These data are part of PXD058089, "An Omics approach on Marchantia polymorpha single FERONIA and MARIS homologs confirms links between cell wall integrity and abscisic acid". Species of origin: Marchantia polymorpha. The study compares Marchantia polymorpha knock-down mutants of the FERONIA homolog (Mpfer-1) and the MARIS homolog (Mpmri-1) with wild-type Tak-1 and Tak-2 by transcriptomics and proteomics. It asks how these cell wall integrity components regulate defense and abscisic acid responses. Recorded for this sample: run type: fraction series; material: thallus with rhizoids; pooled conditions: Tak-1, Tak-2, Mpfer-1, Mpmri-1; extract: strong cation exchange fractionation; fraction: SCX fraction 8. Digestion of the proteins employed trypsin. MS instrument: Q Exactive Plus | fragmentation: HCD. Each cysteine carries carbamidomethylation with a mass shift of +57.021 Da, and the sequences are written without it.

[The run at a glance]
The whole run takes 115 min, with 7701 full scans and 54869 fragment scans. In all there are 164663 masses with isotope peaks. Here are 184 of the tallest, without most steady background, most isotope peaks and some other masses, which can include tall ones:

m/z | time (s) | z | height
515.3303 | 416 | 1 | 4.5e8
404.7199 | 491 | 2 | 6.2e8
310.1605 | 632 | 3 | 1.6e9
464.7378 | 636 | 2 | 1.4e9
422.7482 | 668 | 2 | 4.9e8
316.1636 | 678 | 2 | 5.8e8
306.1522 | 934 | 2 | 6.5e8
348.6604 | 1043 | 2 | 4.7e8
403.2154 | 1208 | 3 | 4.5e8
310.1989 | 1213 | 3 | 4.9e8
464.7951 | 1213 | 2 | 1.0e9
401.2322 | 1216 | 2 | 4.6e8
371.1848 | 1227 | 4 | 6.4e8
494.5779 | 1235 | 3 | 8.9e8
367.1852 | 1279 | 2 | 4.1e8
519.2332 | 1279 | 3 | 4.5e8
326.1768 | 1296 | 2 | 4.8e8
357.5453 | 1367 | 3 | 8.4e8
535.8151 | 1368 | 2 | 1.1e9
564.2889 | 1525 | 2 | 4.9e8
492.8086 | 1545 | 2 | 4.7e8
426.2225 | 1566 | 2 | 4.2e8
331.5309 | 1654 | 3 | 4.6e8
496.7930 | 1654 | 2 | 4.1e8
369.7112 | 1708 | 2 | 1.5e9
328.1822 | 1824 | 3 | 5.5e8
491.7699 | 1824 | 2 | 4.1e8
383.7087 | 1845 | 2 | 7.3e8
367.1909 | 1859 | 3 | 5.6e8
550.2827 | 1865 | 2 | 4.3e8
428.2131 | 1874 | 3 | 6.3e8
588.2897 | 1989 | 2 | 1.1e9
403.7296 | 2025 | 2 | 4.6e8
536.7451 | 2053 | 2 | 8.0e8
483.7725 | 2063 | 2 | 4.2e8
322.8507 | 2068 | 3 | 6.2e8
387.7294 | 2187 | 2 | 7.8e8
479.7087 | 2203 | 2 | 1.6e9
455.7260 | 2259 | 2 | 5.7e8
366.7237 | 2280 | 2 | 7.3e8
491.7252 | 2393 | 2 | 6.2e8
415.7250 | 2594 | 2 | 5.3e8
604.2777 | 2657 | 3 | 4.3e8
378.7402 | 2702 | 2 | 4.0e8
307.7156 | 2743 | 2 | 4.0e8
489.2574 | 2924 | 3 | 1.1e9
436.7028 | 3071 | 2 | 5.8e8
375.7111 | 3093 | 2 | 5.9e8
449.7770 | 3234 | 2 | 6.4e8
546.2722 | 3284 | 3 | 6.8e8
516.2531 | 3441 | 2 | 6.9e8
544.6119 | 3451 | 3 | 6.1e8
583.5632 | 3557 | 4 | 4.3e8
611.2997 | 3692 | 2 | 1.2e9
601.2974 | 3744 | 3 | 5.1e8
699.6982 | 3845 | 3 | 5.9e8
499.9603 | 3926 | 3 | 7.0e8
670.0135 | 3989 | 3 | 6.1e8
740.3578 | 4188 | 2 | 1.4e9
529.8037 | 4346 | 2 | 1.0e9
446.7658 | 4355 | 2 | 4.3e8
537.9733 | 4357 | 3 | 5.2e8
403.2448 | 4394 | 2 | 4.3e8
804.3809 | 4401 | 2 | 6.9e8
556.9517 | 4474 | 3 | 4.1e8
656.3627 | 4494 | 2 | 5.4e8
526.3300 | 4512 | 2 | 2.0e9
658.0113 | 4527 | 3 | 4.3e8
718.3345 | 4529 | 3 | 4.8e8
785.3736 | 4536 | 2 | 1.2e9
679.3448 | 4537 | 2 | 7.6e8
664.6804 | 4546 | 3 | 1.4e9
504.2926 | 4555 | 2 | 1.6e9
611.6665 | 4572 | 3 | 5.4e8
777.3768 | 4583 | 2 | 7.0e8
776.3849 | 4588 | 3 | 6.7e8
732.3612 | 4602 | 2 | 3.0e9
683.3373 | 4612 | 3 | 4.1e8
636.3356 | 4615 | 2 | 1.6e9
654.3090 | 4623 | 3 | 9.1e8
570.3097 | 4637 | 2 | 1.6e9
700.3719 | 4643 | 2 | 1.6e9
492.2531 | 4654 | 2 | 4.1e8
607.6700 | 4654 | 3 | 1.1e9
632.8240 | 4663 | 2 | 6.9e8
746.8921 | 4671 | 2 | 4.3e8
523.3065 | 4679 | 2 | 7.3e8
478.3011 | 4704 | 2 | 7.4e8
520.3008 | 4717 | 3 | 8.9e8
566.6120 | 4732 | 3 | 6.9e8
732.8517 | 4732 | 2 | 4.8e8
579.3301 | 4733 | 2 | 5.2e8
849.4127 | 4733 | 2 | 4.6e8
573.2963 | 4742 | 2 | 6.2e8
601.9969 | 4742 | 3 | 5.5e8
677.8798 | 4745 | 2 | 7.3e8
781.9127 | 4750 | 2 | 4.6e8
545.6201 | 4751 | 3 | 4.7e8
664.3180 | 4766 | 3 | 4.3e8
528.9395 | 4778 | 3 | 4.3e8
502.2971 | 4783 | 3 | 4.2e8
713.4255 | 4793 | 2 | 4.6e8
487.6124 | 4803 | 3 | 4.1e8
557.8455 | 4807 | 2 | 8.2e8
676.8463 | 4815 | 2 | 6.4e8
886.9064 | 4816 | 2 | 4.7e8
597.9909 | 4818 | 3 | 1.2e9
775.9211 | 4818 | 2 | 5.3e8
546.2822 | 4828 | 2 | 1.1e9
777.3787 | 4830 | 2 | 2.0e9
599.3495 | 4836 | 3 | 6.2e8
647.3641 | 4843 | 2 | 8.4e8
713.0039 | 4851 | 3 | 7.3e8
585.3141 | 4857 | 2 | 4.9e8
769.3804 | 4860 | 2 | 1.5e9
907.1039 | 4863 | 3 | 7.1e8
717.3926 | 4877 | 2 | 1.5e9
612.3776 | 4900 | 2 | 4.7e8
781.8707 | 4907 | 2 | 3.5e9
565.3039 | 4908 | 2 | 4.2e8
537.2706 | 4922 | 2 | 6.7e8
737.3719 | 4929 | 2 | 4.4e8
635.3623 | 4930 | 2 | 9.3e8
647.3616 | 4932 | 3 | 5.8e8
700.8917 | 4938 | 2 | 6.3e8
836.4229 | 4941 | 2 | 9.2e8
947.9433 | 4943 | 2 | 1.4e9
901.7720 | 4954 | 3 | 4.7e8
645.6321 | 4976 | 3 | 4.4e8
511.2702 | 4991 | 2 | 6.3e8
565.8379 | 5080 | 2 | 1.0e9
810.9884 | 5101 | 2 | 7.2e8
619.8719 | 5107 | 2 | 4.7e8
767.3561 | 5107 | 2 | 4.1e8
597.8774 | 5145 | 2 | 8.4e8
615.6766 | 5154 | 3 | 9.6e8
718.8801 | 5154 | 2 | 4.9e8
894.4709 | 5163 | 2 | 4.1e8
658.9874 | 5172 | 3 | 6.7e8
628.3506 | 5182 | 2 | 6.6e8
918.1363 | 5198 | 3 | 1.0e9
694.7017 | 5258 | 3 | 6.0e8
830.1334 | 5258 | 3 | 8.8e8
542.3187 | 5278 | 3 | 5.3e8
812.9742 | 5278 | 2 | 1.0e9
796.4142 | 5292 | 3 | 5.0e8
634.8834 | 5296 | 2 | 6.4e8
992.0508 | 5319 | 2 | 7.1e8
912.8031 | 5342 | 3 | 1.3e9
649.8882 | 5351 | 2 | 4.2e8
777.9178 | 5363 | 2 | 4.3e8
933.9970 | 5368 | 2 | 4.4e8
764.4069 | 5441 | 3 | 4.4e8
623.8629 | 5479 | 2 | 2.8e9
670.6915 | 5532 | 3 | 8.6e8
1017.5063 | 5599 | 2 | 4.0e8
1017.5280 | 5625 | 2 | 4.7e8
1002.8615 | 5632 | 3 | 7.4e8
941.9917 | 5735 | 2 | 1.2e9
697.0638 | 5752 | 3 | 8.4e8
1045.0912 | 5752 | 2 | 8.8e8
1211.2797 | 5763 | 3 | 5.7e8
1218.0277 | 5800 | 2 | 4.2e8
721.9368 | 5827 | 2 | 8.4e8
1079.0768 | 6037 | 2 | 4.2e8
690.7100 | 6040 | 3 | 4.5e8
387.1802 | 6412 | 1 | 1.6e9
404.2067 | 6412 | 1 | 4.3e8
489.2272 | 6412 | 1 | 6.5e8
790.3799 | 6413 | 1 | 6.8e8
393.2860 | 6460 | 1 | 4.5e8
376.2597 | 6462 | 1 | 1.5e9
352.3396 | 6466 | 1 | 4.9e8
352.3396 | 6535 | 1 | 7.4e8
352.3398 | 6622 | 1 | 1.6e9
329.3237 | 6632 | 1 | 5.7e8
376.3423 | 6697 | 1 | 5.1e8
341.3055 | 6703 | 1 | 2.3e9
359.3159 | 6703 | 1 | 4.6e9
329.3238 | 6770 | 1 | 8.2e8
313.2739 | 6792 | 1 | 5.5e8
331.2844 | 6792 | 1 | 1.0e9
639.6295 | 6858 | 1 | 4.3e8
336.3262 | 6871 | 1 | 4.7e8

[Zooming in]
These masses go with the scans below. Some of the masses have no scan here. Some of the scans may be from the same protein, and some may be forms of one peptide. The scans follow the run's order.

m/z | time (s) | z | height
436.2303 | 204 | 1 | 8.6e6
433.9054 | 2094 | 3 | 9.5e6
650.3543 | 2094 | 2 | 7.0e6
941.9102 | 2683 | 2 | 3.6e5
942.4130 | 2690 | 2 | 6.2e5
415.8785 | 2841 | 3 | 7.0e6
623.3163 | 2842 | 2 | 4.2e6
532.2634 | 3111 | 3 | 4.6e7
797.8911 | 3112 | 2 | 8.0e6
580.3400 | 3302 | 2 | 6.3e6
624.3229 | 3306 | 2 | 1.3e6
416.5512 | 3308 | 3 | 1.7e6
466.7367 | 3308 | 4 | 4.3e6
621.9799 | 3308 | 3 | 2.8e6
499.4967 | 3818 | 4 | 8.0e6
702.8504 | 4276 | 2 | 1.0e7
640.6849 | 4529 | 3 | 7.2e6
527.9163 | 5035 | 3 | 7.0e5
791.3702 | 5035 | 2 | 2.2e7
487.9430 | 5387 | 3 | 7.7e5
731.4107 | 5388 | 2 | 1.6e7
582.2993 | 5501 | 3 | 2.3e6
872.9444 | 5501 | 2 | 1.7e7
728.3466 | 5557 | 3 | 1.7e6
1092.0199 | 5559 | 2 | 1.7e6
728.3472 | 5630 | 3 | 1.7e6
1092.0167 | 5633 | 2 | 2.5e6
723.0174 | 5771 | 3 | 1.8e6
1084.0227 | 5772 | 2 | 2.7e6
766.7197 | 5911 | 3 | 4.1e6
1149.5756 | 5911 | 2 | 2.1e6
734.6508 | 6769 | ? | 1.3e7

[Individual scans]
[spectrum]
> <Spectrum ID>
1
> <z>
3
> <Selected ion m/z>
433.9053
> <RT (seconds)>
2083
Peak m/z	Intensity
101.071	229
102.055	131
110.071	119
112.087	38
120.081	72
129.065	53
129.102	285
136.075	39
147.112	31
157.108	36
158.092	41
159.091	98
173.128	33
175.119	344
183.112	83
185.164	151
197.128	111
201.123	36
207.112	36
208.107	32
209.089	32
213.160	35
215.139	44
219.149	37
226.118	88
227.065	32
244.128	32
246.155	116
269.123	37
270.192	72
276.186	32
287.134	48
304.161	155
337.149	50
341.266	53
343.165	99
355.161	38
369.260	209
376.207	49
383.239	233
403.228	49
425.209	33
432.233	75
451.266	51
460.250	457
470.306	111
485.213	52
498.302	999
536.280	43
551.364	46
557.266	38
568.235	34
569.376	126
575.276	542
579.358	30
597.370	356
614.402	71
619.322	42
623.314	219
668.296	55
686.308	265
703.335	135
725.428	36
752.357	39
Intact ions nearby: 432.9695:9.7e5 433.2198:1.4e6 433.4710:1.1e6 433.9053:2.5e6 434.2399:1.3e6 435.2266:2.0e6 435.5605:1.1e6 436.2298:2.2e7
Annotated peaks: 175.119 y1 +R, 304.161 y2 +E, 403.228 y3 +V, 460.250 y4 +G, 575.276 y5 +D, 703.335 y6 +Q, 270.192 b2 +RI, 369.260 b3 +V, 498.302 b4 +E, 597.370 b5 +V, 725.428 b6 +Q, 157.108 y1-18, 158.092 y1-17, 287.134 y2-17, 557.266 y5-18, 686.308 y6-17, 343.165 y6-18^2, 579.358 b5-18, 341.266 a3, 470.306 a4, 569.376 a5, 185.164 internal IV-28, 213.160 internal IV, 101.071 Imm-Q, 102.055 Imm-E, 112.087 Imm-R-17
Top candidate: RIVEVQDGVER, probability 99%
From: Calponin-homology (CH) domain-containing protein (AXG93_1154s1670, A0A176WTV7)

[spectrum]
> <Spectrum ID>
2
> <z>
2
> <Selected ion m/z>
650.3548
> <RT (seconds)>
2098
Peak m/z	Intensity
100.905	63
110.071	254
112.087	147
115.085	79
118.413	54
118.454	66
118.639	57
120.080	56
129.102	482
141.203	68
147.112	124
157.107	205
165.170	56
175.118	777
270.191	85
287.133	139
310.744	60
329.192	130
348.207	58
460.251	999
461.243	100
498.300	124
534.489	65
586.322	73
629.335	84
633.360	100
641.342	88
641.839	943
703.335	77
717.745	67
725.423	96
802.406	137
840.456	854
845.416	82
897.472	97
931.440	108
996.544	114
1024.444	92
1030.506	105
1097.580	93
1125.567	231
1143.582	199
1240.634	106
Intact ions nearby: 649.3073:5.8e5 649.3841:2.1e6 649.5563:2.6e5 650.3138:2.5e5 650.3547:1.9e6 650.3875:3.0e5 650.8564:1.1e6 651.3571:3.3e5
Same neutral mass as scan 1, in a different charge state and at about the same time. The peaks in common include scan 1's b2, b4, b6, y1, y4 and y6.
Annotated peaks: 175.118 y1 +R, 460.251 y4 +GVE, 703.335 y6 +QD, 802.406 y7 +V, 931.440 y8 +E, 1030.506 y9 +V, 1143.582 y10 +I, 270.191 b2 +RI, 498.300 b4 +VE, 725.423 b6 +VQ, 840.456 b7 +D, 897.472 b8 +G, 996.544 b9 +V, 1125.567 b10 +E, 157.107 y1-18, 287.133 y2-17, 641.342 precursor-18^2, 641.839 precursor-17^2, 112.087 Imm-R-17
Top candidate: RIVEVQDGVER, probability 99%
From: Calponin-homology (CH) domain-containing protein (AXG93_1154s1670, A0A176WTV7)

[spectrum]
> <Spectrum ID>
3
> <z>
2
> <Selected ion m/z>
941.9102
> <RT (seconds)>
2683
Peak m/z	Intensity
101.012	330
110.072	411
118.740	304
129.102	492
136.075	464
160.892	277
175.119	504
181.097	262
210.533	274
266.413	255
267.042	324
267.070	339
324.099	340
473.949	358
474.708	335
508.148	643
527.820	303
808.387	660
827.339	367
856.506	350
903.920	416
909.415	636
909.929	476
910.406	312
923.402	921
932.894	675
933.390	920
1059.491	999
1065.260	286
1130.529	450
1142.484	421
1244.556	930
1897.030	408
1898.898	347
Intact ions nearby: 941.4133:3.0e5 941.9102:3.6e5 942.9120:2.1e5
Annotated peaks: 175.119 y1 +R, 808.387 y7, 1059.491 y10 +GGH, 1130.529 y11 +A, 1244.556 y12 +N, 324.099 b2 +YC, 508.148 b4-18, 932.894 precursor-18^2, 933.390 precursor-17^2, 110.072 Imm-H, 136.075 Imm-Y
Top candidate: YCDSINAGGHGYNAVER, probability 90%
From: Calponin-homology (CH) domain-containing protein (AXG93_1154s1670, A0A176WTV7)

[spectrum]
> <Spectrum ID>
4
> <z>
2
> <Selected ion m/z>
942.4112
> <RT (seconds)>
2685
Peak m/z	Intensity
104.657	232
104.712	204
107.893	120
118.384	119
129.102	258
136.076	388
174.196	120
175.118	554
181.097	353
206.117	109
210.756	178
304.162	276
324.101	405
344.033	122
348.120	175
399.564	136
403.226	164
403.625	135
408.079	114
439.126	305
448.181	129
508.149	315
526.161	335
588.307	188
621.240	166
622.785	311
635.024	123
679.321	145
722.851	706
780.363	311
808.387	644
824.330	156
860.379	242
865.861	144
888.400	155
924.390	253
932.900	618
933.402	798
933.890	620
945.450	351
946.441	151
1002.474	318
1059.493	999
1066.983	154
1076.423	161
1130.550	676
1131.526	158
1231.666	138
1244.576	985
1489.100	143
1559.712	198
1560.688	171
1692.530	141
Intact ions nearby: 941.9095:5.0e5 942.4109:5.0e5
Annotated peaks: 175.118 y1 +R, 304.162 y2 +E, 403.226 y3 +V, 588.307 y5 +NA, 808.387 y7 +GY, 945.450 y8 +H, 1002.474 y9 +G, 1059.493 y10 +G, 1130.550 y11 +A, 1244.576 y12 +N, 622.785 y12^2, 679.321 y13^2 +I, 722.851 y14^2 +S, 1559.712 y15 +D, 780.363 y15^2, 860.379 y16^2 +C, 324.101 b2 +YC, 439.126 b3 +D, 526.161 b4 +S, 824.330 b7 +INA, 508.149 b4-18, 621.240 b5-18, 932.900 precursor-18^2, 933.402 precursor-17^2, 136.076 Imm-Y
Top candidate: YCDSINAGGHGYNAVER at M+1, probability 99%
From: Calponin-homology (CH) domain-containing protein (AXG93_1154s1670, A0A176WTV7)

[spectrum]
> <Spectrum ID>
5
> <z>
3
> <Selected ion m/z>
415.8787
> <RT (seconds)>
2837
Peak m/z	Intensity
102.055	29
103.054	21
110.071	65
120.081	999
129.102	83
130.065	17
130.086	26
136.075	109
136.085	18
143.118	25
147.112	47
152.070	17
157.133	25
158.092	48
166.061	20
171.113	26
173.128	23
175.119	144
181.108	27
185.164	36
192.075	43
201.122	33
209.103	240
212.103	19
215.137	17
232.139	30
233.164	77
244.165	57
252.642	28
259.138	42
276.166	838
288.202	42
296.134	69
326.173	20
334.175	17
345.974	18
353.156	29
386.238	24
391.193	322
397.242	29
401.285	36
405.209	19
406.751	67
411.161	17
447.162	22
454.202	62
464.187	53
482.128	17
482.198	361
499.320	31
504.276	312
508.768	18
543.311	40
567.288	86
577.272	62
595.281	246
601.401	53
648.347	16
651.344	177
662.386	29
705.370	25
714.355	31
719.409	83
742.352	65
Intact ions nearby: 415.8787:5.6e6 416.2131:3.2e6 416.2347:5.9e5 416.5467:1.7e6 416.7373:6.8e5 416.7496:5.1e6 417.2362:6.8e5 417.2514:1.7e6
Annotated peaks: 175.119 y1 +R, 276.166 y2 +T, 391.193 y3 +D, 504.276 y4 +L, 252.642 y4^2, 651.344 y5 +F, 326.173 y5^2, 209.103 b2 +AH, 296.134 b3 +S, 353.156 b4 +G, 482.198 b5 +E, 595.281 b6 +I, 742.352 b7 +F, 158.092 y1-17, 259.138 y2-17, 464.187 b5-18, 577.272 b6-18, 181.108 a2, 454.202 a5, 567.288 a6, 714.355 a7, 411.161 internal HSGE, 102.055 Imm-E, 110.071 Imm-H, 120.081 Imm-F
Top candidate: AHSGEIFLDTR, probability 99%
From: Calponin-homology (CH) domain-containing protein (AXG93_1154s1670, A0A176WTV7)

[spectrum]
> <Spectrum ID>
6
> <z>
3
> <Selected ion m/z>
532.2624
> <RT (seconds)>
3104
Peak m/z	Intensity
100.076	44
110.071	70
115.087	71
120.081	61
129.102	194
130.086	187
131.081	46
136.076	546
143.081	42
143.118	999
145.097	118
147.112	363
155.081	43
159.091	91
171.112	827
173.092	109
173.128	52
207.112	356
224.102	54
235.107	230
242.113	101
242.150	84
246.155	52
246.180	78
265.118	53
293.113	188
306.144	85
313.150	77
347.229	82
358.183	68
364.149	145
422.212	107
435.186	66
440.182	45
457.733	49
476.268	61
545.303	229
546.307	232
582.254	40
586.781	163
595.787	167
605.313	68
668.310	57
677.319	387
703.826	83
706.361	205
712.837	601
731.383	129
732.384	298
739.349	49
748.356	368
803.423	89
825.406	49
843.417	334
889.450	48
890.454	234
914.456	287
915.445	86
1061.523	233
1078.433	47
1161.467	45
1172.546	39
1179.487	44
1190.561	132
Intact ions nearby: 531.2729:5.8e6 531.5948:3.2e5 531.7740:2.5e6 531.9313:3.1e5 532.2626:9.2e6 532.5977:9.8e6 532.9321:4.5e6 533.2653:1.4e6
Annotated peaks: 147.112 y1 +K, 246.180 y2 +V, 347.229 y3 +T, 476.268 y4 +E, 605.313 y5 +E, 706.361 y6 +T, 843.417 y7 +H, 422.212 y7^2, 914.456 y8 +A, 457.733 y8^2, 1061.523 y9 +F, 1190.561 y10 +E, 595.787 y10^2, 677.319 y11^2 +Y, 712.837 y12^2 +A, 748.356 y13^2 +A, 171.112 b2 +VA, 242.150 b3 +A, 129.102 y1-18, 130.086 y1-17, 825.406 y7-18, 1172.546 y10-18, 586.781 y10-18^2, 668.310 y11-18^2, 703.826 y12-18^2, 739.349 y13-18^2, 143.118 a2, 115.087 internal AA-28, 143.081 internal AA, 207.112 internal AY-28, 235.107 internal AY, 265.118 internal YE-28, 293.113 internal YE, 306.144 internal AAY, 364.149 internal AYE, 435.186 internal AAYE, 440.182 internal YEF, 110.071 Imm-H, 120.081 Imm-F, 136.076 Imm-Y
Top candidate: VAAYEFAHTEETVK, probability 99%
From: Calponin-homology (CH) domain-containing protein (AXG93_1154s1670, A0A176WTV7)

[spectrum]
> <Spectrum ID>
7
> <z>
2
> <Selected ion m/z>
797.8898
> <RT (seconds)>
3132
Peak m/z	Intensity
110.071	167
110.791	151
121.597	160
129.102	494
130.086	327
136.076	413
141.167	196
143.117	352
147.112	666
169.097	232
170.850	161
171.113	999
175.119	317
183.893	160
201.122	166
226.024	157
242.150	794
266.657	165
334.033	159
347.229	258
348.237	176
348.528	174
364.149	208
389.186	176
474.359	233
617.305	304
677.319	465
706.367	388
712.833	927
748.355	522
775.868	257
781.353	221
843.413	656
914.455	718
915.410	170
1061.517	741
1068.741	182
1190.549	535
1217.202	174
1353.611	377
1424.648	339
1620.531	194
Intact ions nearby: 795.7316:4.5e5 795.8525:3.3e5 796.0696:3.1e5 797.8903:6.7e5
Same neutral mass as scan 6, in a different charge state and at about the same time. The peaks in common include that scan's y6, y7, y8, y9, y10, y11^2, y12^2 and y13^2.
Annotated peaks: 147.112 y1 +K, 347.229 y3 +TV, 706.367 y6 +TEE, 843.413 y7 +H, 914.455 y8 +A, 1061.517 y9 +F, 1190.549 y10 +E, 1353.611 y11 +Y, 677.319 y11^2, 1424.648 y12 +A, 712.833 y12^2, 748.355 y13^2 +A, 171.113 b2 +VA, 242.150 b3 +A, 129.102 y1-18, 130.086 y1-17, 143.117 a2, 201.122 internal TV, 364.149 internal AYE, 110.071 Imm-H, 136.076 Imm-Y
Top candidate: VAAYEFAHTEETVK, probability 99%
From: Calponin-homology (CH) domain-containing protein (AXG93_1154s1670, A0A176WTV7)

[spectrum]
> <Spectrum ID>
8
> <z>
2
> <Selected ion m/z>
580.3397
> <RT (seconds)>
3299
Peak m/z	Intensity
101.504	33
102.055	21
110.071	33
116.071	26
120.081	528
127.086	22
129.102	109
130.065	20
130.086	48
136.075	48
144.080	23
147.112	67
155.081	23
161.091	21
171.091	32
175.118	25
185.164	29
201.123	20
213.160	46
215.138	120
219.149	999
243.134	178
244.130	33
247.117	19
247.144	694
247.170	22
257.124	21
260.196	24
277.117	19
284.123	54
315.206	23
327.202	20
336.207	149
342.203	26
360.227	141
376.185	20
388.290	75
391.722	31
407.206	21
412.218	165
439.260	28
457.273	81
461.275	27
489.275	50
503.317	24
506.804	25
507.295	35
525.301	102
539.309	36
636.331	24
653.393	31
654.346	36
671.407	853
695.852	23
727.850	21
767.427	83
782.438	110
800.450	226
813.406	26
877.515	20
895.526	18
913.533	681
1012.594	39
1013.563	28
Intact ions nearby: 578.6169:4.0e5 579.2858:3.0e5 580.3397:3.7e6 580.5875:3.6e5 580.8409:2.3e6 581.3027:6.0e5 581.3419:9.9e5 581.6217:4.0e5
Annotated peaks: 147.112 y1 +K, 260.196 y2 +I, 388.290 y3 +K, 503.317 y4 +D, 671.407 y6 +PA, 336.207 y6^2, 800.450 y7 +E, 913.533 y8 +L, 457.273 y8^2, 1012.594 y9 +V, 506.804 y9^2, 247.144 b2 +FV, 360.227 b3 +L, 1013.563 b9, 129.102 y1-18, 130.086 y1-17, 653.393 y6-18, 327.202 y6-18^2, 782.438 y7-18, 391.722 y7-18^2, 895.526 y8-18, 219.149 a2, 185.164 internal VL-28, 213.160 internal VL, 215.138 internal LE-28, 243.134 internal LE, 244.130 internal DK, 284.123 internal PAD, 342.203 internal VLE, 412.218 internal PADK, 525.301 internal PADKI, 102.055 Imm-E, 120.081 Imm-F
Top candidate: FVLEPADKIK, probability 99%
From: Calponin-homology (CH) domain-containing protein (AXG93_1154s1670, A0A176WTV7)

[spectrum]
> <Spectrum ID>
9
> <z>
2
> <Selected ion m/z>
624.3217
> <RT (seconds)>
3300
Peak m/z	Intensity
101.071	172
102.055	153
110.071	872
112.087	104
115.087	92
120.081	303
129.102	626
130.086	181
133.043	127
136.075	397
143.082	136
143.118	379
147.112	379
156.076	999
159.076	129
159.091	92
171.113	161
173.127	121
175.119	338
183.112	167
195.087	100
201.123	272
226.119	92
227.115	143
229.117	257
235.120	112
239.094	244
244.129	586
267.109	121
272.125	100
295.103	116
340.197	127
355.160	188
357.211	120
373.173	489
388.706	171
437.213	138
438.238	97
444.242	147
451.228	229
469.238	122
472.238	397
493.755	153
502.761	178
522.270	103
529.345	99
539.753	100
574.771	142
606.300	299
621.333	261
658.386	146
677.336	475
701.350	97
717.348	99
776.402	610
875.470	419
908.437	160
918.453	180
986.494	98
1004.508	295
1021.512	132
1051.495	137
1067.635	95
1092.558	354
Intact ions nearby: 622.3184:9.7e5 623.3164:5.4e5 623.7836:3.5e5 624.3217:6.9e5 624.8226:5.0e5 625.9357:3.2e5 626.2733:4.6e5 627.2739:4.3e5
Annotated peaks: 156.076 y1 +H, 227.115 y2 +A, 340.197 y3 +L, 469.238 y4 +E, 606.300 y5 +H, 677.336 y6 +A, 776.402 y7 +V, 388.706 y7^2, 875.470 y8 +V, 438.238 y8^2, 1004.508 y9 +E, 502.761 y9^2, 244.129 b3 +SGV, 373.173 b4 +E, 472.238 b5 +V, 908.437 b9, 1092.558 b11 +LA, 451.228 y4-18, 986.494 y9-18, 493.755 y9-18^2, 226.119 b3-18, 355.160 b4-18, 444.242 a5, 143.118 internal VA-28, 171.113 internal VA, 201.123 internal VE-28, 229.117 internal VE, 267.109 internal HE, 437.213 internal VAHE, 102.055 Imm-E, 110.071 Imm-H
Top candidate: SGVEVVAHELAH, probability 99%
From: Calponin-homology (CH) domain-containing protein (AXG93_1154s1670, A0A176WTV7)

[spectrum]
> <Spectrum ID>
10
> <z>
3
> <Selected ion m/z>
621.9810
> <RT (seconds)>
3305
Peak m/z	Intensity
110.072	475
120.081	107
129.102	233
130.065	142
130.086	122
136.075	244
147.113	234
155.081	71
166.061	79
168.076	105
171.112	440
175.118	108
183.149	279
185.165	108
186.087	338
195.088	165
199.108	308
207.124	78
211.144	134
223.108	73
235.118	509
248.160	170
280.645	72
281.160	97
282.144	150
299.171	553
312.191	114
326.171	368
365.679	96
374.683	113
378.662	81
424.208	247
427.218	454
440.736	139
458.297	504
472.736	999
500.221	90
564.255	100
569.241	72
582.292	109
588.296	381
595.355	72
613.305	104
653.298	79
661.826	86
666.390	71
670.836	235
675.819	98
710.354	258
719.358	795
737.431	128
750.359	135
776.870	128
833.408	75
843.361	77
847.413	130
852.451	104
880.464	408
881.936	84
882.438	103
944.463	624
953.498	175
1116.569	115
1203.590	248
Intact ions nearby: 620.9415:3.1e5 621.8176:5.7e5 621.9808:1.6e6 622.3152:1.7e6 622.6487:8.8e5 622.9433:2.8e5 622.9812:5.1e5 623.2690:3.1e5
Annotated peaks: 147.113 y1 +K, 248.160 y2 +T, 458.297 y4 +PL, 595.355 y5 +H, 666.390 y6 +A, 737.431 y7 +A, 852.451 y8 +D, 953.498 y9 +T, 1116.569 y10 +Y, 1203.590 y11 +S, 670.836 y12^2 +H, 719.358 y13^2 +P, 776.870 y14^2 +D, 833.408 y15^2 +I, 881.936 y16^2 +P, 588.296 y16^3, 199.108 b2 +TP, 312.191 b3 +I, 427.218 b4 +D, 374.683 b7^2 +PHS, 564.255 b10^2 +YTD, 129.102 y1-18, 130.086 y1-17, 661.826 y12-18^2, 710.354 y13-18^2, 365.679 b7-18^2, 171.112 a2, 183.149 internal PI-28, 207.124 internal PH-28, 211.144 internal PI, 235.118 internal PH, 326.171 internal PID, 110.072 Imm-H, 136.075 Imm-Y, 882.438 y16^2+i
Top candidate: TPIDPHSYTDAAHPLTK, probability 99%
From: Calponin-homology (CH) domain-containing protein (AXG93_1154s1670, A0A176WTV7)
Likely co-fragmented peptide: QGIPPPSM[+15.9949]PFR, 2+, precursor 621.82. Ions: 175.118 y1, 186.087 b2, 299.171 b3, 750.359 y6, 847.413 y7, 944.463 y8

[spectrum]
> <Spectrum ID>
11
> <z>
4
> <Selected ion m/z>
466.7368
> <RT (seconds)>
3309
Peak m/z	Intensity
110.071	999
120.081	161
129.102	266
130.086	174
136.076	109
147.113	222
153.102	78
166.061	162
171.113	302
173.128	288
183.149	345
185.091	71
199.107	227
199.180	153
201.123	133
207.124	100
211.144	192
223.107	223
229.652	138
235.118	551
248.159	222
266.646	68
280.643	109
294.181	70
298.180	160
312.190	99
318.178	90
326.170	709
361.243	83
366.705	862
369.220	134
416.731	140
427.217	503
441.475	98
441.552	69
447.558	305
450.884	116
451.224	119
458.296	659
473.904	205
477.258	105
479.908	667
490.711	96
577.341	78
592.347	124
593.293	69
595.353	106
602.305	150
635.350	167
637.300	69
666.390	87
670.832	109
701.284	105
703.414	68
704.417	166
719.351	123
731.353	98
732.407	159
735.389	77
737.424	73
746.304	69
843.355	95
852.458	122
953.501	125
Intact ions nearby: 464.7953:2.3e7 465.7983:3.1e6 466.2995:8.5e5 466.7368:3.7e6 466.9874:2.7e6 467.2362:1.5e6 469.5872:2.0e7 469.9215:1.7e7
Same neutral mass as scan 10, in a different charge state and at about the same time. Recurring here: scan 10's y4, y5, y6, y7, y8, y9, y12^2 and y13^2.
Annotated peaks: 147.113 y1 +K, 248.159 y2 +T, 361.243 y3 +L, 458.296 y4 +P, 229.652 y4^2, 595.353 y5 +H, 298.180 y5^2, 666.390 y6 +A, 737.424 y7 +A, 369.220 y7^2, 852.458 y8 +D, 953.501 y9 +T, 477.258 y9^2, 602.305 y11^2 +SY, 670.832 y12^2 +H, 447.558 y12^3, 719.351 y13^2 +P, 479.908 y13^3, 441.475 y16^4 +PID, 199.107 b2 +TP, 312.190 b3 +I, 427.217 b4 +D, 129.102 y1-18, 130.086 y1-17, 577.341 y5-18, 593.293 y11-18^2, 294.181 b3-18, 171.113 a2, 183.149 internal PI-28, 207.124 internal PH-28, 211.144 internal PI, 235.118 internal PH, 326.170 internal PID, 701.284 internal PHSYTD, 110.071 Imm-H, 136.076 Imm-Y
Top candidate: TPIDPHSYTDAAHPLTK, probability 99%
From: Calponin-homology (CH) domain-containing protein (AXG93_1154s1670, A0A176WTV7)

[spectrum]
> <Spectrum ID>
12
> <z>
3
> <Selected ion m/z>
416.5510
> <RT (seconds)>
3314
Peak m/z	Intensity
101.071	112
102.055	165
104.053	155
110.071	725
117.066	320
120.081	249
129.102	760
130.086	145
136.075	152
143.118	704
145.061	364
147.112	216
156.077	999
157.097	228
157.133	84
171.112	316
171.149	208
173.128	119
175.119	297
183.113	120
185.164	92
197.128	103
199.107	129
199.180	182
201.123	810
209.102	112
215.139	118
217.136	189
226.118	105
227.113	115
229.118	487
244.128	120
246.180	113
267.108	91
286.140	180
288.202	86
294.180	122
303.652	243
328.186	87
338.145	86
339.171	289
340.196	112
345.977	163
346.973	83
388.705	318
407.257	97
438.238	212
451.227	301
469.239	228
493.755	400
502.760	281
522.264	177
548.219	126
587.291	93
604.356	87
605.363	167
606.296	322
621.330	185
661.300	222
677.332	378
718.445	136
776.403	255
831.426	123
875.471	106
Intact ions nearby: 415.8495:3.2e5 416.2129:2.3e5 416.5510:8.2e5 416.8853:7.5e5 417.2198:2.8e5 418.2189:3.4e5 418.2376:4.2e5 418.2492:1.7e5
The same neutral mass as scan 9, in a different charge state and at about the same time. Recurring here: scan 9's y4, y5, y6, y7, y7^2, y8, y8^2 and y9^2.
Annotated peaks: 156.077 y1 +H, 227.113 y2 +A, 340.196 y3 +L, 469.239 y4 +E, 606.296 y5 +H, 303.652 y5^2, 677.332 y6 +A, 339.171 y6^2, 776.403 y7 +V, 388.705 y7^2, 875.471 y8 +V, 438.238 y8^2, 502.760 y9^2 +E, 145.061 b2 +SG, 244.128 b3 +V, 209.102 y2-18, 451.227 y4-18, 493.755 y9-18^2, 226.118 b3-18, 117.066 a2, 129.102 internal GV-28, 143.118 internal VA-28, 157.097 internal GV, 171.112 internal VA, 201.123 internal VE-28, 229.118 internal VE, 267.108 internal HE, 286.140 internal GVE, 328.186 internal VEV, 338.145 internal AHE, 102.055 Imm-E, 110.071 Imm-H
Top candidate: SGVEVVAHELAH, probability 99%
From: Calponin-homology (CH) domain-containing protein (AXG93_1154s1670, A0A176WTV7)

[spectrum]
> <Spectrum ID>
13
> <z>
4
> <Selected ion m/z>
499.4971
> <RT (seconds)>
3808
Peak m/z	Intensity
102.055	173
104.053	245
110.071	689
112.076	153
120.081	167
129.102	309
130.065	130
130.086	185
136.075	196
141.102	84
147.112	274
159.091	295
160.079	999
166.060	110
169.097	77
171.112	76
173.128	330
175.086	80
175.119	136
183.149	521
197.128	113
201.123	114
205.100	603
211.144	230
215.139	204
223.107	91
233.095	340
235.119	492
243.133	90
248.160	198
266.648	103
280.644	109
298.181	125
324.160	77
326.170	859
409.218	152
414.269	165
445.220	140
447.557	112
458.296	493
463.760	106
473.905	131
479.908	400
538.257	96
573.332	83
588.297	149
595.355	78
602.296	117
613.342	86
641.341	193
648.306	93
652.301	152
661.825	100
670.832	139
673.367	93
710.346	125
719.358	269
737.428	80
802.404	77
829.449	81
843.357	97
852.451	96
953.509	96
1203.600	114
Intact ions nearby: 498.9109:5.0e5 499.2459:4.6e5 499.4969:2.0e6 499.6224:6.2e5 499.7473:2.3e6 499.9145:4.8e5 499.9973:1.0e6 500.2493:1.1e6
Relative to scan 10, this peptide measures about 131.04 Da heavier. The peaks in common include that scan's y5, y7, y8, y9, y11, y12^2, y13^2 and y16^3.
Annotated peaks: 147.112 y1 +K, 248.160 y2 +T, 458.296 y4 +PL, 595.355 y5 +H, 298.181 y5^2, 737.428 y7 +AA, 852.451 y8 +D, 953.509 y9 +T, 1203.600 y11 +SY, 602.296 y11^2, 670.832 y12^2 +H, 447.557 y12^3, 719.358 y13^2 +P, 479.908 y13^3, 588.297 y16^3 +PID, 233.095 b2 +MT, 129.102 y1-18, 130.086 y1-17, 661.825 y12-18^2, 710.346 y13-18^2, 205.100 a2, 326.170 internal PID, 104.053 Imm-M, 110.071 Imm-H, 136.075 Imm-Y
Top candidate: MTPIDPHSYTDAAHPLTK, probability 99%
From: Calponin-homology (CH) domain-containing protein (AXG93_1154s1670, A0A176WTV7)

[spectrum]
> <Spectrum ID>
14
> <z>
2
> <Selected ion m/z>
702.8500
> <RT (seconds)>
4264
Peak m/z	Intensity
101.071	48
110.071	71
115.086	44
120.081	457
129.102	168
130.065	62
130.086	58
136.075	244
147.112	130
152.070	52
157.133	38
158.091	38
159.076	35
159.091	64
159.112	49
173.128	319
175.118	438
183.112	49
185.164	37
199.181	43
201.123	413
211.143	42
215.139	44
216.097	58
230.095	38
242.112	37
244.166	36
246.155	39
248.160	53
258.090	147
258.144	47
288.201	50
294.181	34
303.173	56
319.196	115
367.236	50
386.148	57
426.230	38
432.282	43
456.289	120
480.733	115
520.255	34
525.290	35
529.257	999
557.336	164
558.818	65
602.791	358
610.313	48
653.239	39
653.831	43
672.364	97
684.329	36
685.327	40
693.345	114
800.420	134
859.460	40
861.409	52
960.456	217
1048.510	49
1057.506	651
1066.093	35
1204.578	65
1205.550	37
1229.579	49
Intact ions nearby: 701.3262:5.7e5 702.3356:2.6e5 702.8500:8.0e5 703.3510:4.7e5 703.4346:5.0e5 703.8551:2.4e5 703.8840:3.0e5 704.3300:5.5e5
Annotated peaks: 175.118 y1 +R, 246.155 y2 +A, 456.289 y4 +PI, 557.336 y5 +T, 672.364 y6 +D, 800.420 y7 +Q, 960.456 y8 +C, 480.733 y8^2, 1057.506 y9 +P, 529.257 y9^2, 1204.578 y10 +F, 602.791 y10^2, 201.123 b2 +SI, 158.091 y1-17, 520.255 y9-18^2, 183.112 b2-18, 173.128 a2, 211.143 internal PI, 230.095 internal PC-28, 258.090 internal PC, 386.148 internal PCQ, 101.071 Imm-Q, 120.081 Imm-F
Top candidate: SIFPCQDTPIAR, probability 99%
From: Calponin-homology (CH) domain-containing protein (AXG93_1154s1670, A0A176WTV7)

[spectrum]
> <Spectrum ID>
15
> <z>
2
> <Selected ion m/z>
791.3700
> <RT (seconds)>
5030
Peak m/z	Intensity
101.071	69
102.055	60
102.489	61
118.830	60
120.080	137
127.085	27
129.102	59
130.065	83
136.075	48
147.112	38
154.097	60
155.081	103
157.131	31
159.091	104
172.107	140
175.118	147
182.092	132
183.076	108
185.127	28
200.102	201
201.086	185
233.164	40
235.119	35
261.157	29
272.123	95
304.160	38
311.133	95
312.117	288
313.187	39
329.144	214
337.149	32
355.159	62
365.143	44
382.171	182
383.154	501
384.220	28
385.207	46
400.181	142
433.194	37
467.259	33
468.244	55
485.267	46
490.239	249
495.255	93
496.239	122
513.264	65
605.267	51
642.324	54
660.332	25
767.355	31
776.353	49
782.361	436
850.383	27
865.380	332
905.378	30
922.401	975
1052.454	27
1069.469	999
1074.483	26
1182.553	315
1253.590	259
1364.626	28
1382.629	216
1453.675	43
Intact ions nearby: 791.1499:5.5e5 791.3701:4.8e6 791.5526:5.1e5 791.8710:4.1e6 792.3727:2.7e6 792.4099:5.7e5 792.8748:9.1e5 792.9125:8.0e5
Annotated peaks: 175.118 y1 +R, 304.160 y2 +E, 490.239 y3 +W, 605.267 y4 +D, 865.380 y6 +PY, 433.194 y6^2, 922.401 y7 +G, 1069.469 y8 +F, 1182.553 y9 +L, 1253.590 y10 +A, 1382.629 y11 +E, 1453.675 y12 +A, 200.102 b2 +QA, 329.144 b3 +E, 400.181 b4 +A, 513.264 b5 +L, 660.332 b6 +F, 905.378 y7-17, 1364.626 y11-18, 182.092 b2-18, 183.076 b2-17, 311.133 b3-18, 312.117 b3-17, 382.171 b4-18, 383.154 b4-17, 495.255 b5-18, 496.239 b5-17, 642.324 b6-18, 1074.483 b10-18, 101.071 a1, 172.107 a2, 485.267 a5, 782.361 precursor-18^2, 127.085 internal GP-28, 155.081 internal GP, 157.131 internal AL-28, 185.127 internal AL, 201.086 internal AE, 233.164 internal LF-28, 261.157 internal LF, 272.123 internal AEA, 385.207 internal AEAL, 102.055 Imm-E, 120.080 Imm-F, 136.075 Imm-Y, 159.091 Imm-W
Top candidate: QAEALFGPYDWER, probability 99%
From: Calponin-homology (CH) domain-containing protein (AXG93_1154s1670, A0A176WTV7)

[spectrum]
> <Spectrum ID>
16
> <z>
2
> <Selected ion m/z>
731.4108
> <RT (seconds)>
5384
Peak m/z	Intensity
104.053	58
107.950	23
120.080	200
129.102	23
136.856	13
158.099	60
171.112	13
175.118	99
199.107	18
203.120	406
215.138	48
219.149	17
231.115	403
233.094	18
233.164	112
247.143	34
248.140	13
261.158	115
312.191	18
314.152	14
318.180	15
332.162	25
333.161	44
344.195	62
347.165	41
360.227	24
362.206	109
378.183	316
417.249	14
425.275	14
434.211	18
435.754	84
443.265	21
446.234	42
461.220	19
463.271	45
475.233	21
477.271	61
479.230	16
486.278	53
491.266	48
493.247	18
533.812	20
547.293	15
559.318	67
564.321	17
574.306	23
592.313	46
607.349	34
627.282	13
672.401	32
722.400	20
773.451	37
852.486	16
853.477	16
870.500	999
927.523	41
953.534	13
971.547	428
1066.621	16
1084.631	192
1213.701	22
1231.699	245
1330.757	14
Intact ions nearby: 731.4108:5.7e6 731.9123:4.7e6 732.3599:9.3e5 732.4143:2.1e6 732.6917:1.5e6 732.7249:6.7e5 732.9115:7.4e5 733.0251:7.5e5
Annotated peaks: 175.118 y1 +R, 347.165 y3 +GD, 446.234 y4 +V, 559.318 y5 +I, 672.401 y6 +I, 773.451 y7 +T, 870.500 y8 +P, 435.754 y8^2, 971.547 y9 +T, 486.278 y9^2, 1084.631 y10 +L, 1231.699 y11 +F, 1330.757 y12 +V, 231.115 b2 +MV, 378.183 b3 +F, 491.266 b4 +L, 592.313 b5 +T, 852.486 y8-18, 853.477 y8-17, 953.534 y9-18, 477.271 y9-18^2, 1066.621 y10-18, 533.812 y10-18^2, 607.349 y11-18^2, 574.306 b5-18, 203.120 a2, 463.271 a4, 564.321 a5, 722.400 precursor-18^2, 171.112 internal TP-28, 199.107 internal TP, 215.138 internal LT, 219.149 internal VF-28, 233.164 internal FL-28, 247.143 internal VF, 261.158 internal FL, 312.191 internal LTP, 344.195 internal FLT-18, 360.227 internal VFL, 362.206 internal FLT, 425.275 internal PTII, 104.053 Imm-M, 120.080 Imm-F
Top candidate: MVFLTPTIIVGDR, probability 99%
From: Calponin-homology (CH) domain-containing protein (AXG93_1154s1670, A0A176WTV7)

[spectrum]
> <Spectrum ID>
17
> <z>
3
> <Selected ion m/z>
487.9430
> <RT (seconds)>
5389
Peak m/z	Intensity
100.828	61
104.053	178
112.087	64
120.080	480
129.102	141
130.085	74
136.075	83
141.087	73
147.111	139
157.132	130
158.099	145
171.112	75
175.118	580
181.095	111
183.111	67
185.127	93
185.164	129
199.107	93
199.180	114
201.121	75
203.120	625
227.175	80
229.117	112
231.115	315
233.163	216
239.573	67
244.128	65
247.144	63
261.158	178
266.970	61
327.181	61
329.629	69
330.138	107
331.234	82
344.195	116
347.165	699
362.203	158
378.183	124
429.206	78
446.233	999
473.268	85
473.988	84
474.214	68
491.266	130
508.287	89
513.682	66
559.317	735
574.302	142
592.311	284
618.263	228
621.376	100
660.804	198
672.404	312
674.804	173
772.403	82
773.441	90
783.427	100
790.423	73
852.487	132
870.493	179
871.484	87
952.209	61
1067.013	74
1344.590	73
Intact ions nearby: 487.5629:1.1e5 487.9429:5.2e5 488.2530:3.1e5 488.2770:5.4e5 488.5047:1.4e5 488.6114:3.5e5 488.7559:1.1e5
Same neutral mass as scan 16, at another charge and at about the same time. The peaks in common include that scan's b5, y1, y3, y4, y5, y6, y7 and y8.
Annotated peaks: 175.118 y1 +R, 347.165 y3 +GD, 446.233 y4 +V, 559.317 y5 +I, 672.404 y6 +I, 773.441 y7 +T, 870.493 y8 +P, 231.115 b2 +MV, 378.183 b3 +F, 491.266 b4 +L, 592.311 b5 +T, 330.138 y3-17, 429.206 y4-17, 852.487 y8-18, 574.302 b5-18, 772.403 b7-18, 203.120 a2, 171.112 internal TP-28, 181.095 internal TP-18, 199.107 internal TP, 199.180 internal II-28, 227.175 internal II, 233.163 internal FL-28, 247.144 internal VF, 261.158 internal FL, 344.195 internal FLT-18, 362.203 internal FLT, 104.053 Imm-M, 112.087 Imm-R-17, 120.080 Imm-F
Top candidate: MVFLTPTIIVGDR, probability 99%
From: Calponin-homology (CH) domain-containing protein (AXG93_1154s1670, A0A176WTV7)

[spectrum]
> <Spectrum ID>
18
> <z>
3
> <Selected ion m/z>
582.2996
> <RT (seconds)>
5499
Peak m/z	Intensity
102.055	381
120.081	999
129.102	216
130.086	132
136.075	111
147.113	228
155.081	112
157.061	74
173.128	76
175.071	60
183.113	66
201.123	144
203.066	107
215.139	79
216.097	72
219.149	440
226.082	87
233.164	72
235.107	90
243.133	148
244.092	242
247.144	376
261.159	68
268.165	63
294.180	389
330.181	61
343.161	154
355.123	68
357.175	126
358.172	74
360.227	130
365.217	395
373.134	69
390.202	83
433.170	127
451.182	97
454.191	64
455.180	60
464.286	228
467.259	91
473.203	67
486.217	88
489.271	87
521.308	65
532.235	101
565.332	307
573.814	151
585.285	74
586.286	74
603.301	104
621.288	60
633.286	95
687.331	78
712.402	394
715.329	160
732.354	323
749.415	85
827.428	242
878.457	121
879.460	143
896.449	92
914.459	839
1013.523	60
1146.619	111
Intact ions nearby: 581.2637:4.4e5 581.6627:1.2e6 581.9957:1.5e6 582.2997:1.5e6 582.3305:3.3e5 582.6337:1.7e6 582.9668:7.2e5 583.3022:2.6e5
Annotated peaks: 147.113 y1 +K, 294.180 y2 +F, 365.217 y3 +A, 183.113 y3^2, 464.286 y4 +V, 565.332 y5 +T, 712.402 y6 +F, 827.428 y7 +D, 914.459 y8 +S, 1013.523 y9 +V, 247.144 b2 +VF, 360.227 b3 +L, 489.271 b4 +E, 732.354 b6 +NE, 129.102 y1-18, 130.086 y1-17, 896.449 y8-18, 586.286 b5-17, 715.329 b6-17, 219.149 a2, 173.128 internal TV-28, 175.071 internal SD-28, 201.123 internal TV, 203.066 internal SD, 215.139 internal LE-28, 216.097 internal EN-28, 226.082 internal EN-18, 233.164 internal FL-28, 243.133 internal LE, 244.092 internal EN, 261.159 internal FL, 343.161 internal NEV, 355.123 internal ENE-18, 357.175 internal LEN, 373.134 internal ENE, 390.202 internal FLE, 451.182 internal SDFT, 486.217 internal LENE, 102.055 Imm-E, 120.081 Imm-F
Top candidate: VFLENEVSDFTVAFK, probability 99%
From: Calponin-homology (CH) domain-containing protein (AXG93_1154s1670, A0A176WTV7)

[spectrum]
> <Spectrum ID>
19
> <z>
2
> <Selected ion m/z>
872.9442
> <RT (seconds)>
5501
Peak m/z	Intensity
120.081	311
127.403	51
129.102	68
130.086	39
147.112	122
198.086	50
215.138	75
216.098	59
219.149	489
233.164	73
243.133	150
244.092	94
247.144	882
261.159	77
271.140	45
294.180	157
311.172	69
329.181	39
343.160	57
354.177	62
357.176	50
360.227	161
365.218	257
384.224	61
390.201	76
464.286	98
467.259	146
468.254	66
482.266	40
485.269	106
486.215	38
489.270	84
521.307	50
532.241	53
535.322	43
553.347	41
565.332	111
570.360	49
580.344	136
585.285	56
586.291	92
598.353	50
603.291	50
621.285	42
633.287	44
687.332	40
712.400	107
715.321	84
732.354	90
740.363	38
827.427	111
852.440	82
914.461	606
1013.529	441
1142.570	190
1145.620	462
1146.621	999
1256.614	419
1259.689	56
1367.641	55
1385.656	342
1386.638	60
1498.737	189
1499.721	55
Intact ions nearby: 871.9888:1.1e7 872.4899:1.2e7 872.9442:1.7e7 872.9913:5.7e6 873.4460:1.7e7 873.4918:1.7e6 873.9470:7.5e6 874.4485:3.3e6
The same neutral mass as scan 18, at another charge and at about the same time. The peaks in common include scan 18's y2, y3, y4, y5, y6, y7, y8 and y9.
Annotated peaks: 147.112 y1 +K, 294.180 y2 +F, 365.218 y3 +A, 464.286 y4 +V, 565.332 y5 +T, 712.400 y6 +F, 827.427 y7 +D, 914.461 y8 +S, 1013.529 y9 +V, 1142.570 y10 +E, 1256.614 y11 +N, 1385.656 y12 +E, 1498.737 y13 +L, 247.144 b2 +VF, 360.227 b3 +L, 489.270 b4 +E, 732.354 b6 +NE, 129.102 y1-18, 130.086 y1-17, 1367.641 y12-18, 586.291 b5-17, 715.321 b6-17, 219.149 a2, 215.138 internal LE-28, 216.098 internal EN-28, 233.164 internal FL-28, 243.133 internal LE, 244.092 internal EN, 261.159 internal FL, 343.160 internal NEV, 357.176 internal LEN, 390.201 internal FLE, 486.215 internal LENE, 120.081 Imm-F
Top candidate: VFLENEVSDFTVAFK, probability 99%
From: Calponin-homology (CH) domain-containing protein (AXG93_1154s1670, A0A176WTV7)
Likely co-fragmented peptide: LGVNTIPGIEEVNIFK, 2+, precursor 871.99. Ions: 384.224 b4, 485.269 b5, 521.307 y4, 598.353 b6, 1145.620 y10

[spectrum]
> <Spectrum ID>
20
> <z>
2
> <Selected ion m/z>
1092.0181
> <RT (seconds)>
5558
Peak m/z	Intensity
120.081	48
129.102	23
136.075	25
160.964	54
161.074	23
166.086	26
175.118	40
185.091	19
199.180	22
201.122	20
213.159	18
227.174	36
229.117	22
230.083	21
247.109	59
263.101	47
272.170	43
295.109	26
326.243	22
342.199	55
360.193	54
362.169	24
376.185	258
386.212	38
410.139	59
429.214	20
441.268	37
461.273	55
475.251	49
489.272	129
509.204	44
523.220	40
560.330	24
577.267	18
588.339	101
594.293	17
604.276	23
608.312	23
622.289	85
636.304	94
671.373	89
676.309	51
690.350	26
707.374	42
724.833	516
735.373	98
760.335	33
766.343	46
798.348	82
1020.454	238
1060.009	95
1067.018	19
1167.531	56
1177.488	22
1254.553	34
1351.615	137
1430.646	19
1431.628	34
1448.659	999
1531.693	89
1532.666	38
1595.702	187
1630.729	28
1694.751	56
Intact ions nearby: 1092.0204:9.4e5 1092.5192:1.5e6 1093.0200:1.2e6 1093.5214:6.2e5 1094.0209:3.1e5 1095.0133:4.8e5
Annotated peaks: 175.118 y1 +R, 272.170 y2 +P, 386.212 y3 +N, 760.335 y7, 1020.454 y9 +PY, 1167.531 y10 +F, 1254.553 y11 +S, 1351.615 y12 +P, 676.309 y12^2, 1448.659 y13 +P, 724.833 y13^2, 1595.702 y14 +M[+15.9949], 798.348 y14^2, 1694.751 y15 +V, 263.101 b2 +FD, 376.185 b3 +L, 489.272 b4 +L, 588.339 b5 +V, 735.373 b6 +M[+15.9949], 1430.646 y13-18, 1431.628 y13-17, 1531.693 y14-64, 671.373 b6-64, 461.273 a4, 707.374 a6, 1060.009 precursor-64^2, 185.091 internal PS, 199.180 internal LL-28, 201.122 internal DL-28, 213.159 internal LV, 227.174 internal LL, 229.117 internal DL, 247.109 internal VM[+15.9949], 326.243 internal LLV, 342.199 internal DLL, 360.193 internal LVM[+15.9949], 429.214 internal PPSF, 441.268 internal DLLV, 120.081 Imm-F, 136.075 Imm-Y
Top candidate: FDLLVM[+15.9949]PPSFPYGGMENPR, probability 99%
From: Calponin-homology (CH) domain-containing protein (AXG93_1154s1670, A0A176WTV7)

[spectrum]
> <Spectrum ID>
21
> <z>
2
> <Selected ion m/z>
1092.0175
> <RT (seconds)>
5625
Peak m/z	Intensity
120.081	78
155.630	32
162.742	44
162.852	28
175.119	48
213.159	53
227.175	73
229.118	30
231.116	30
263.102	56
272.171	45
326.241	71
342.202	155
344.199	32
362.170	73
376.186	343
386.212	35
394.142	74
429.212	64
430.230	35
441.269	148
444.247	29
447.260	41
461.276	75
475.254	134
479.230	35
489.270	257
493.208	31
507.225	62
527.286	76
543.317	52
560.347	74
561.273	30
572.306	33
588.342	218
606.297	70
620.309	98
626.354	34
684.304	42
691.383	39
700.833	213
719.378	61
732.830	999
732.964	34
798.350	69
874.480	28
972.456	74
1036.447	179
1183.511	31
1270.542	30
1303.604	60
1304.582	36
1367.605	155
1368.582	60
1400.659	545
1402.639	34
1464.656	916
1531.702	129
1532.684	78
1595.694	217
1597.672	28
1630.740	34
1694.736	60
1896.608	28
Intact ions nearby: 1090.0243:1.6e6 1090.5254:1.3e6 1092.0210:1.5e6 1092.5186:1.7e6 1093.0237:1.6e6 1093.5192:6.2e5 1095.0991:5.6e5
Same precursor as scan 20. A modification may sit on another residue here, which would move the fragments between the two sites. The peaks in common include scan 20's b3, b4, b5, y1, y2, y3, y14 and y14^2.
Annotated peaks: 175.119 y1 +R, 272.171 y2 +P, 386.212 y3 +N, 1036.447 y9, 1183.511 y10 +F, 1270.542 y11 +S, 1367.605 y12 +P, 684.304 y12^2, 1464.656 y13 +P, 732.830 y13^2, 1595.694 y14 +M, 798.350 y14^2, 263.102 b2 +FD, 376.186 b3 +L, 489.270 b4 +L, 588.342 b5 +V, 719.378 b6 +M, 972.456 y9-64, 1303.604 y12-64, 1400.659 y13-64, 700.833 y13-64^2, 1531.702 y14-64, 461.276 a4, 691.383 a6, 213.159 internal LV, 227.175 internal LL, 229.118 internal DL, 231.116 internal VM, 326.241 internal LLV, 342.202 internal DLL, 344.199 internal LVM, 429.212 internal PPSF, 441.269 internal DLLV, 120.081 Imm-F
Top candidate: FDLLVMPPSFPYGGM[+15.9949]ENPR, probability 99%
From: Calponin-homology (CH) domain-containing protein (AXG93_1154s1670, A0A176WTV7)

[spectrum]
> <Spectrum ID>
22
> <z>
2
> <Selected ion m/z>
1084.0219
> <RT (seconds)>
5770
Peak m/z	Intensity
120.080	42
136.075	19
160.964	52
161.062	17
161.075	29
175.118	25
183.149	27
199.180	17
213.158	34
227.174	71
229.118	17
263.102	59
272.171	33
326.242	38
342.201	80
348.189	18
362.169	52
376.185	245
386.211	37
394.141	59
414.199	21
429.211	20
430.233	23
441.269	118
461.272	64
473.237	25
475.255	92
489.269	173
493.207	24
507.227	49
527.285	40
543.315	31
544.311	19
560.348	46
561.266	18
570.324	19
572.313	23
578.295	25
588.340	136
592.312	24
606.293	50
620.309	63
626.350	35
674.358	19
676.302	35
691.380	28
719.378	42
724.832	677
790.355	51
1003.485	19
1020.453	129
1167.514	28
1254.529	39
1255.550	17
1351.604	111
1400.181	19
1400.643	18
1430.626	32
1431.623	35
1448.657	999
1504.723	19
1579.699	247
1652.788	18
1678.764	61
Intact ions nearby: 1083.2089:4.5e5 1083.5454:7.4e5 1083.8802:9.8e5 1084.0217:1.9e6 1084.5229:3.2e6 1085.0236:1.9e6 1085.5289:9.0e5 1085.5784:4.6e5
Compared with scan 21, this peptide measures about 15.99 Da lighter. Shared peaks include that scan's b2, b3, b4, b5, b6, y1, y2 and y3. Shifted by that mass, divided by the ion's charge: scan 21's y9 to 1020.453, y10 to 1167.514, y12 to 1351.604, y12^2 to 676.302, y13 to 1448.657.
Annotated peaks: 175.118 y1 +R, 272.171 y2 +P, 386.211 y3 +N, 1020.453 y9, 1167.514 y10 +F, 1351.604 y12 +PS, 676.302 y12^2, 1448.657 y13 +P, 724.832 y13^2, 1579.699 y14 +M, 790.355 y14^2, 1678.764 y15 +V, 263.102 b2 +FD, 376.185 b3 +L, 489.269 b4 +L, 588.340 b5 +V, 719.378 b6 +M, 1652.788 b15, 1431.623 y13-17, 570.324 b5-18, 348.189 a3, 461.272 a4, 691.380 a6, 199.180 internal LL-28, 213.158 internal LV, 227.174 internal LL, 229.118 internal DL, 326.242 internal LLV, 342.201 internal DLL, 429.211 internal PPSF, 441.269 internal DLLV, 120.080 Imm-F, 136.075 Imm-Y
Top candidate: FDLLVMPPSFPYGGMENPR, probability 99%
From: Calponin-homology (CH) domain-containing protein (AXG93_1154s1670, A0A176WTV7)

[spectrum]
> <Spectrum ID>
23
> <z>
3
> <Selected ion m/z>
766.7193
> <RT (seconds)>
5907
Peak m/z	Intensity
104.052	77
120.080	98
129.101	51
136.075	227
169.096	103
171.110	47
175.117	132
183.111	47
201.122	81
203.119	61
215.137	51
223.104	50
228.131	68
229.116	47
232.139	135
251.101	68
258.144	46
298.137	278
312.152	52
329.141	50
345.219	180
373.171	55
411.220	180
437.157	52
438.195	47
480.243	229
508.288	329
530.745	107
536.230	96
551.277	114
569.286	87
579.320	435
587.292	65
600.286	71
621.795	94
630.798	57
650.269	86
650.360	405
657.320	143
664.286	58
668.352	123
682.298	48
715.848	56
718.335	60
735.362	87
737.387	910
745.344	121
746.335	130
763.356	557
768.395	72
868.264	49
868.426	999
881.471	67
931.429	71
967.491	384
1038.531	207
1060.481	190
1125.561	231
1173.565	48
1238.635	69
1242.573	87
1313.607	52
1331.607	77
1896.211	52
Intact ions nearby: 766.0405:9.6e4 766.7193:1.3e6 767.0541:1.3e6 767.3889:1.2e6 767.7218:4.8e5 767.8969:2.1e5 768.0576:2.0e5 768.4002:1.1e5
Annotated peaks: 175.117 y1 +R, 232.139 y2 +G, 345.219 y3 +I, 508.288 y4 +Y, 579.320 y5 +A, 650.360 y6 +A, 737.387 y7 +S, 868.426 y8 +M, 967.491 y9 +V, 1038.531 y10 +A, 1125.561 y11 +S, 1238.635 y12 +L, 768.395 y15^2 +PAE, 251.101 b2 +YS, 437.157 b4 +AD, 536.230 b5 +V, 650.269 b6 +N, 763.356 b7 +I, 1060.481 b10 +PAE, 1173.565 b11 +L, 745.344 b7-18, 746.335 b7-17, 1242.573 b12-18, 1313.607 b13-18, 223.104 a2, 735.362 a7, 169.096 internal PA, 171.110 internal AV, 183.111 internal LS-18, 201.122 internal LS, 228.131 internal NI, 258.144 internal SAV, 298.137 internal PAE, 329.141 internal DVN, 373.171 internal SADV, 411.220 internal IPAE, 569.286 internal PAELSA, 104.052 Imm-M, 136.075 Imm-Y
Top candidate: YSADVNIPAELSAVMSAAYIGR, probability 99%
From: Calponin-homology (CH) domain-containing protein (AXG93_1154s1670, A0A176WTV7)

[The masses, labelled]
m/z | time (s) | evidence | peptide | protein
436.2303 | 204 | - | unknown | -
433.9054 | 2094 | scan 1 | RIVEVQDGVER | Calponin-homology (CH) domain-containing protein (A0A176WTV7)
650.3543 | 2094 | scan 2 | RIVEVQDGVER | Calponin-homology (CH) domain-containing protein (A0A176WTV7)
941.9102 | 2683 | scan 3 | YCDSINAGGHGYNAVER | Calponin-homology (CH) domain-containing protein (A0A176WTV7)
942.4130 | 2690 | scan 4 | YCDSINAGGHGYNAVER at M+1 | Calponin-homology (CH) domain-containing protein (A0A176WTV7)
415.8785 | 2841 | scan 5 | AHSGEIFLDTR | Calponin-homology (CH) domain-containing protein (A0A176WTV7)
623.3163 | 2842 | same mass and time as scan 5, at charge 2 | AHSGEIFLDTR | Calponin-homology (CH) domain-containing protein (A0A176WTV7)
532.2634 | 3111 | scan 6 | VAAYEFAHTEETVK | Calponin-homology (CH) domain-containing protein (A0A176WTV7)
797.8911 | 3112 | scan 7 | VAAYEFAHTEETVK | Calponin-homology (CH) domain-containing protein (A0A176WTV7)
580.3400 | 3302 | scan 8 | FVLEPADKIK | Calponin-homology (CH) domain-containing protein (A0A176WTV7)
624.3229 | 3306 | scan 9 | SGVEVVAHELAH | Calponin-homology (CH) domain-containing protein (A0A176WTV7)
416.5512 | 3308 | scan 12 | SGVEVVAHELAH | Calponin-homology (CH) domain-containing protein (A0A176WTV7)
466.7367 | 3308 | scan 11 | TPIDPHSYTDAAHPLTK | Calponin-homology (CH) domain-containing protein (A0A176WTV7)
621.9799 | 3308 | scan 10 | TPIDPHSYTDAAHPLTK | Calponin-homology (CH) domain-containing protein (A0A176WTV7)
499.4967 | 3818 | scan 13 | MTPIDPHSYTDAAHPLTK | Calponin-homology (CH) domain-containing protein (A0A176WTV7)
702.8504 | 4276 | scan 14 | SIFPCQDTPIAR | Calponin-homology (CH) domain-containing protein (A0A176WTV7)
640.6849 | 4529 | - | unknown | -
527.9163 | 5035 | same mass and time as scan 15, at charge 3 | QAEALFGPYDWER | Calponin-homology (CH) domain-containing protein (A0A176WTV7)
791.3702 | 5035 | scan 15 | QAEALFGPYDWER | Calponin-homology (CH) domain-containing protein (A0A176WTV7)
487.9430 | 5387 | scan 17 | MVFLTPTIIVGDR | Calponin-homology (CH) domain-containing protein (A0A176WTV7)
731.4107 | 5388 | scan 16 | MVFLTPTIIVGDR | Calponin-homology (CH) domain-containing protein (A0A176WTV7)
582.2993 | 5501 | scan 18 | VFLENEVSDFTVAFK | Calponin-homology (CH) domain-containing protein (A0A176WTV7)
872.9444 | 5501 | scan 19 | VFLENEVSDFTVAFK | Calponin-homology (CH) domain-containing protein (A0A176WTV7)
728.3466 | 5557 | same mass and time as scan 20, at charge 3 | FDLLVM[+15.9949]PPSFPYGGMENPR | Calponin-homology (CH) domain-containing protein (A0A176WTV7)
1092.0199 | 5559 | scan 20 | FDLLVM[+15.9949]PPSFPYGGMENPR | Calponin-homology (CH) domain-containing protein (A0A176WTV7)
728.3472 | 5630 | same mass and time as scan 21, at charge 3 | FDLLVMPPSFPYGGM[+15.9949]ENPR | Calponin-homology (CH) domain-containing protein (A0A176WTV7)
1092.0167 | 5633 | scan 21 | FDLLVMPPSFPYGGM[+15.9949]ENPR | Calponin-homology (CH) domain-containing protein (A0A176WTV7)
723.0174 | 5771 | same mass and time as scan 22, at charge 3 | FDLLVMPPSFPYGGMENPR | Calponin-homology (CH) domain-containing protein (A0A176WTV7)
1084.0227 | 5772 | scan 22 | FDLLVMPPSFPYGGMENPR | Calponin-homology (CH) domain-containing protein (A0A176WTV7)
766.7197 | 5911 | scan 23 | YSADVNIPAELSAVMSAAYIGR | Calponin-homology (CH) domain-containing protein (A0A176WTV7)
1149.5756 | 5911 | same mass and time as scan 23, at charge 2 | YSADVNIPAELSAVMSAAYIGR | Calponin-homology (CH) domain-containing protein (A0A176WTV7)
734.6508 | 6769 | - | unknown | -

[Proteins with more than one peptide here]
- Scans 1, 2, 3, 4, 5, 6, 7, 8, 9, 10, 11, 12, 13, 14, 15, 16, 17, 18, 19, 20, 21, 22 and 23: 14 peptides of Calponin-homology (CH) domain-containing protein (AXG93_1154s1670, A0A176WTV7). These scans cover residues 261-277, 888-905, 931-941, 958-967, 973-987, 1022-1033, 1036-1057, 1108-1178 and 1206-1216 of its 1480 residues.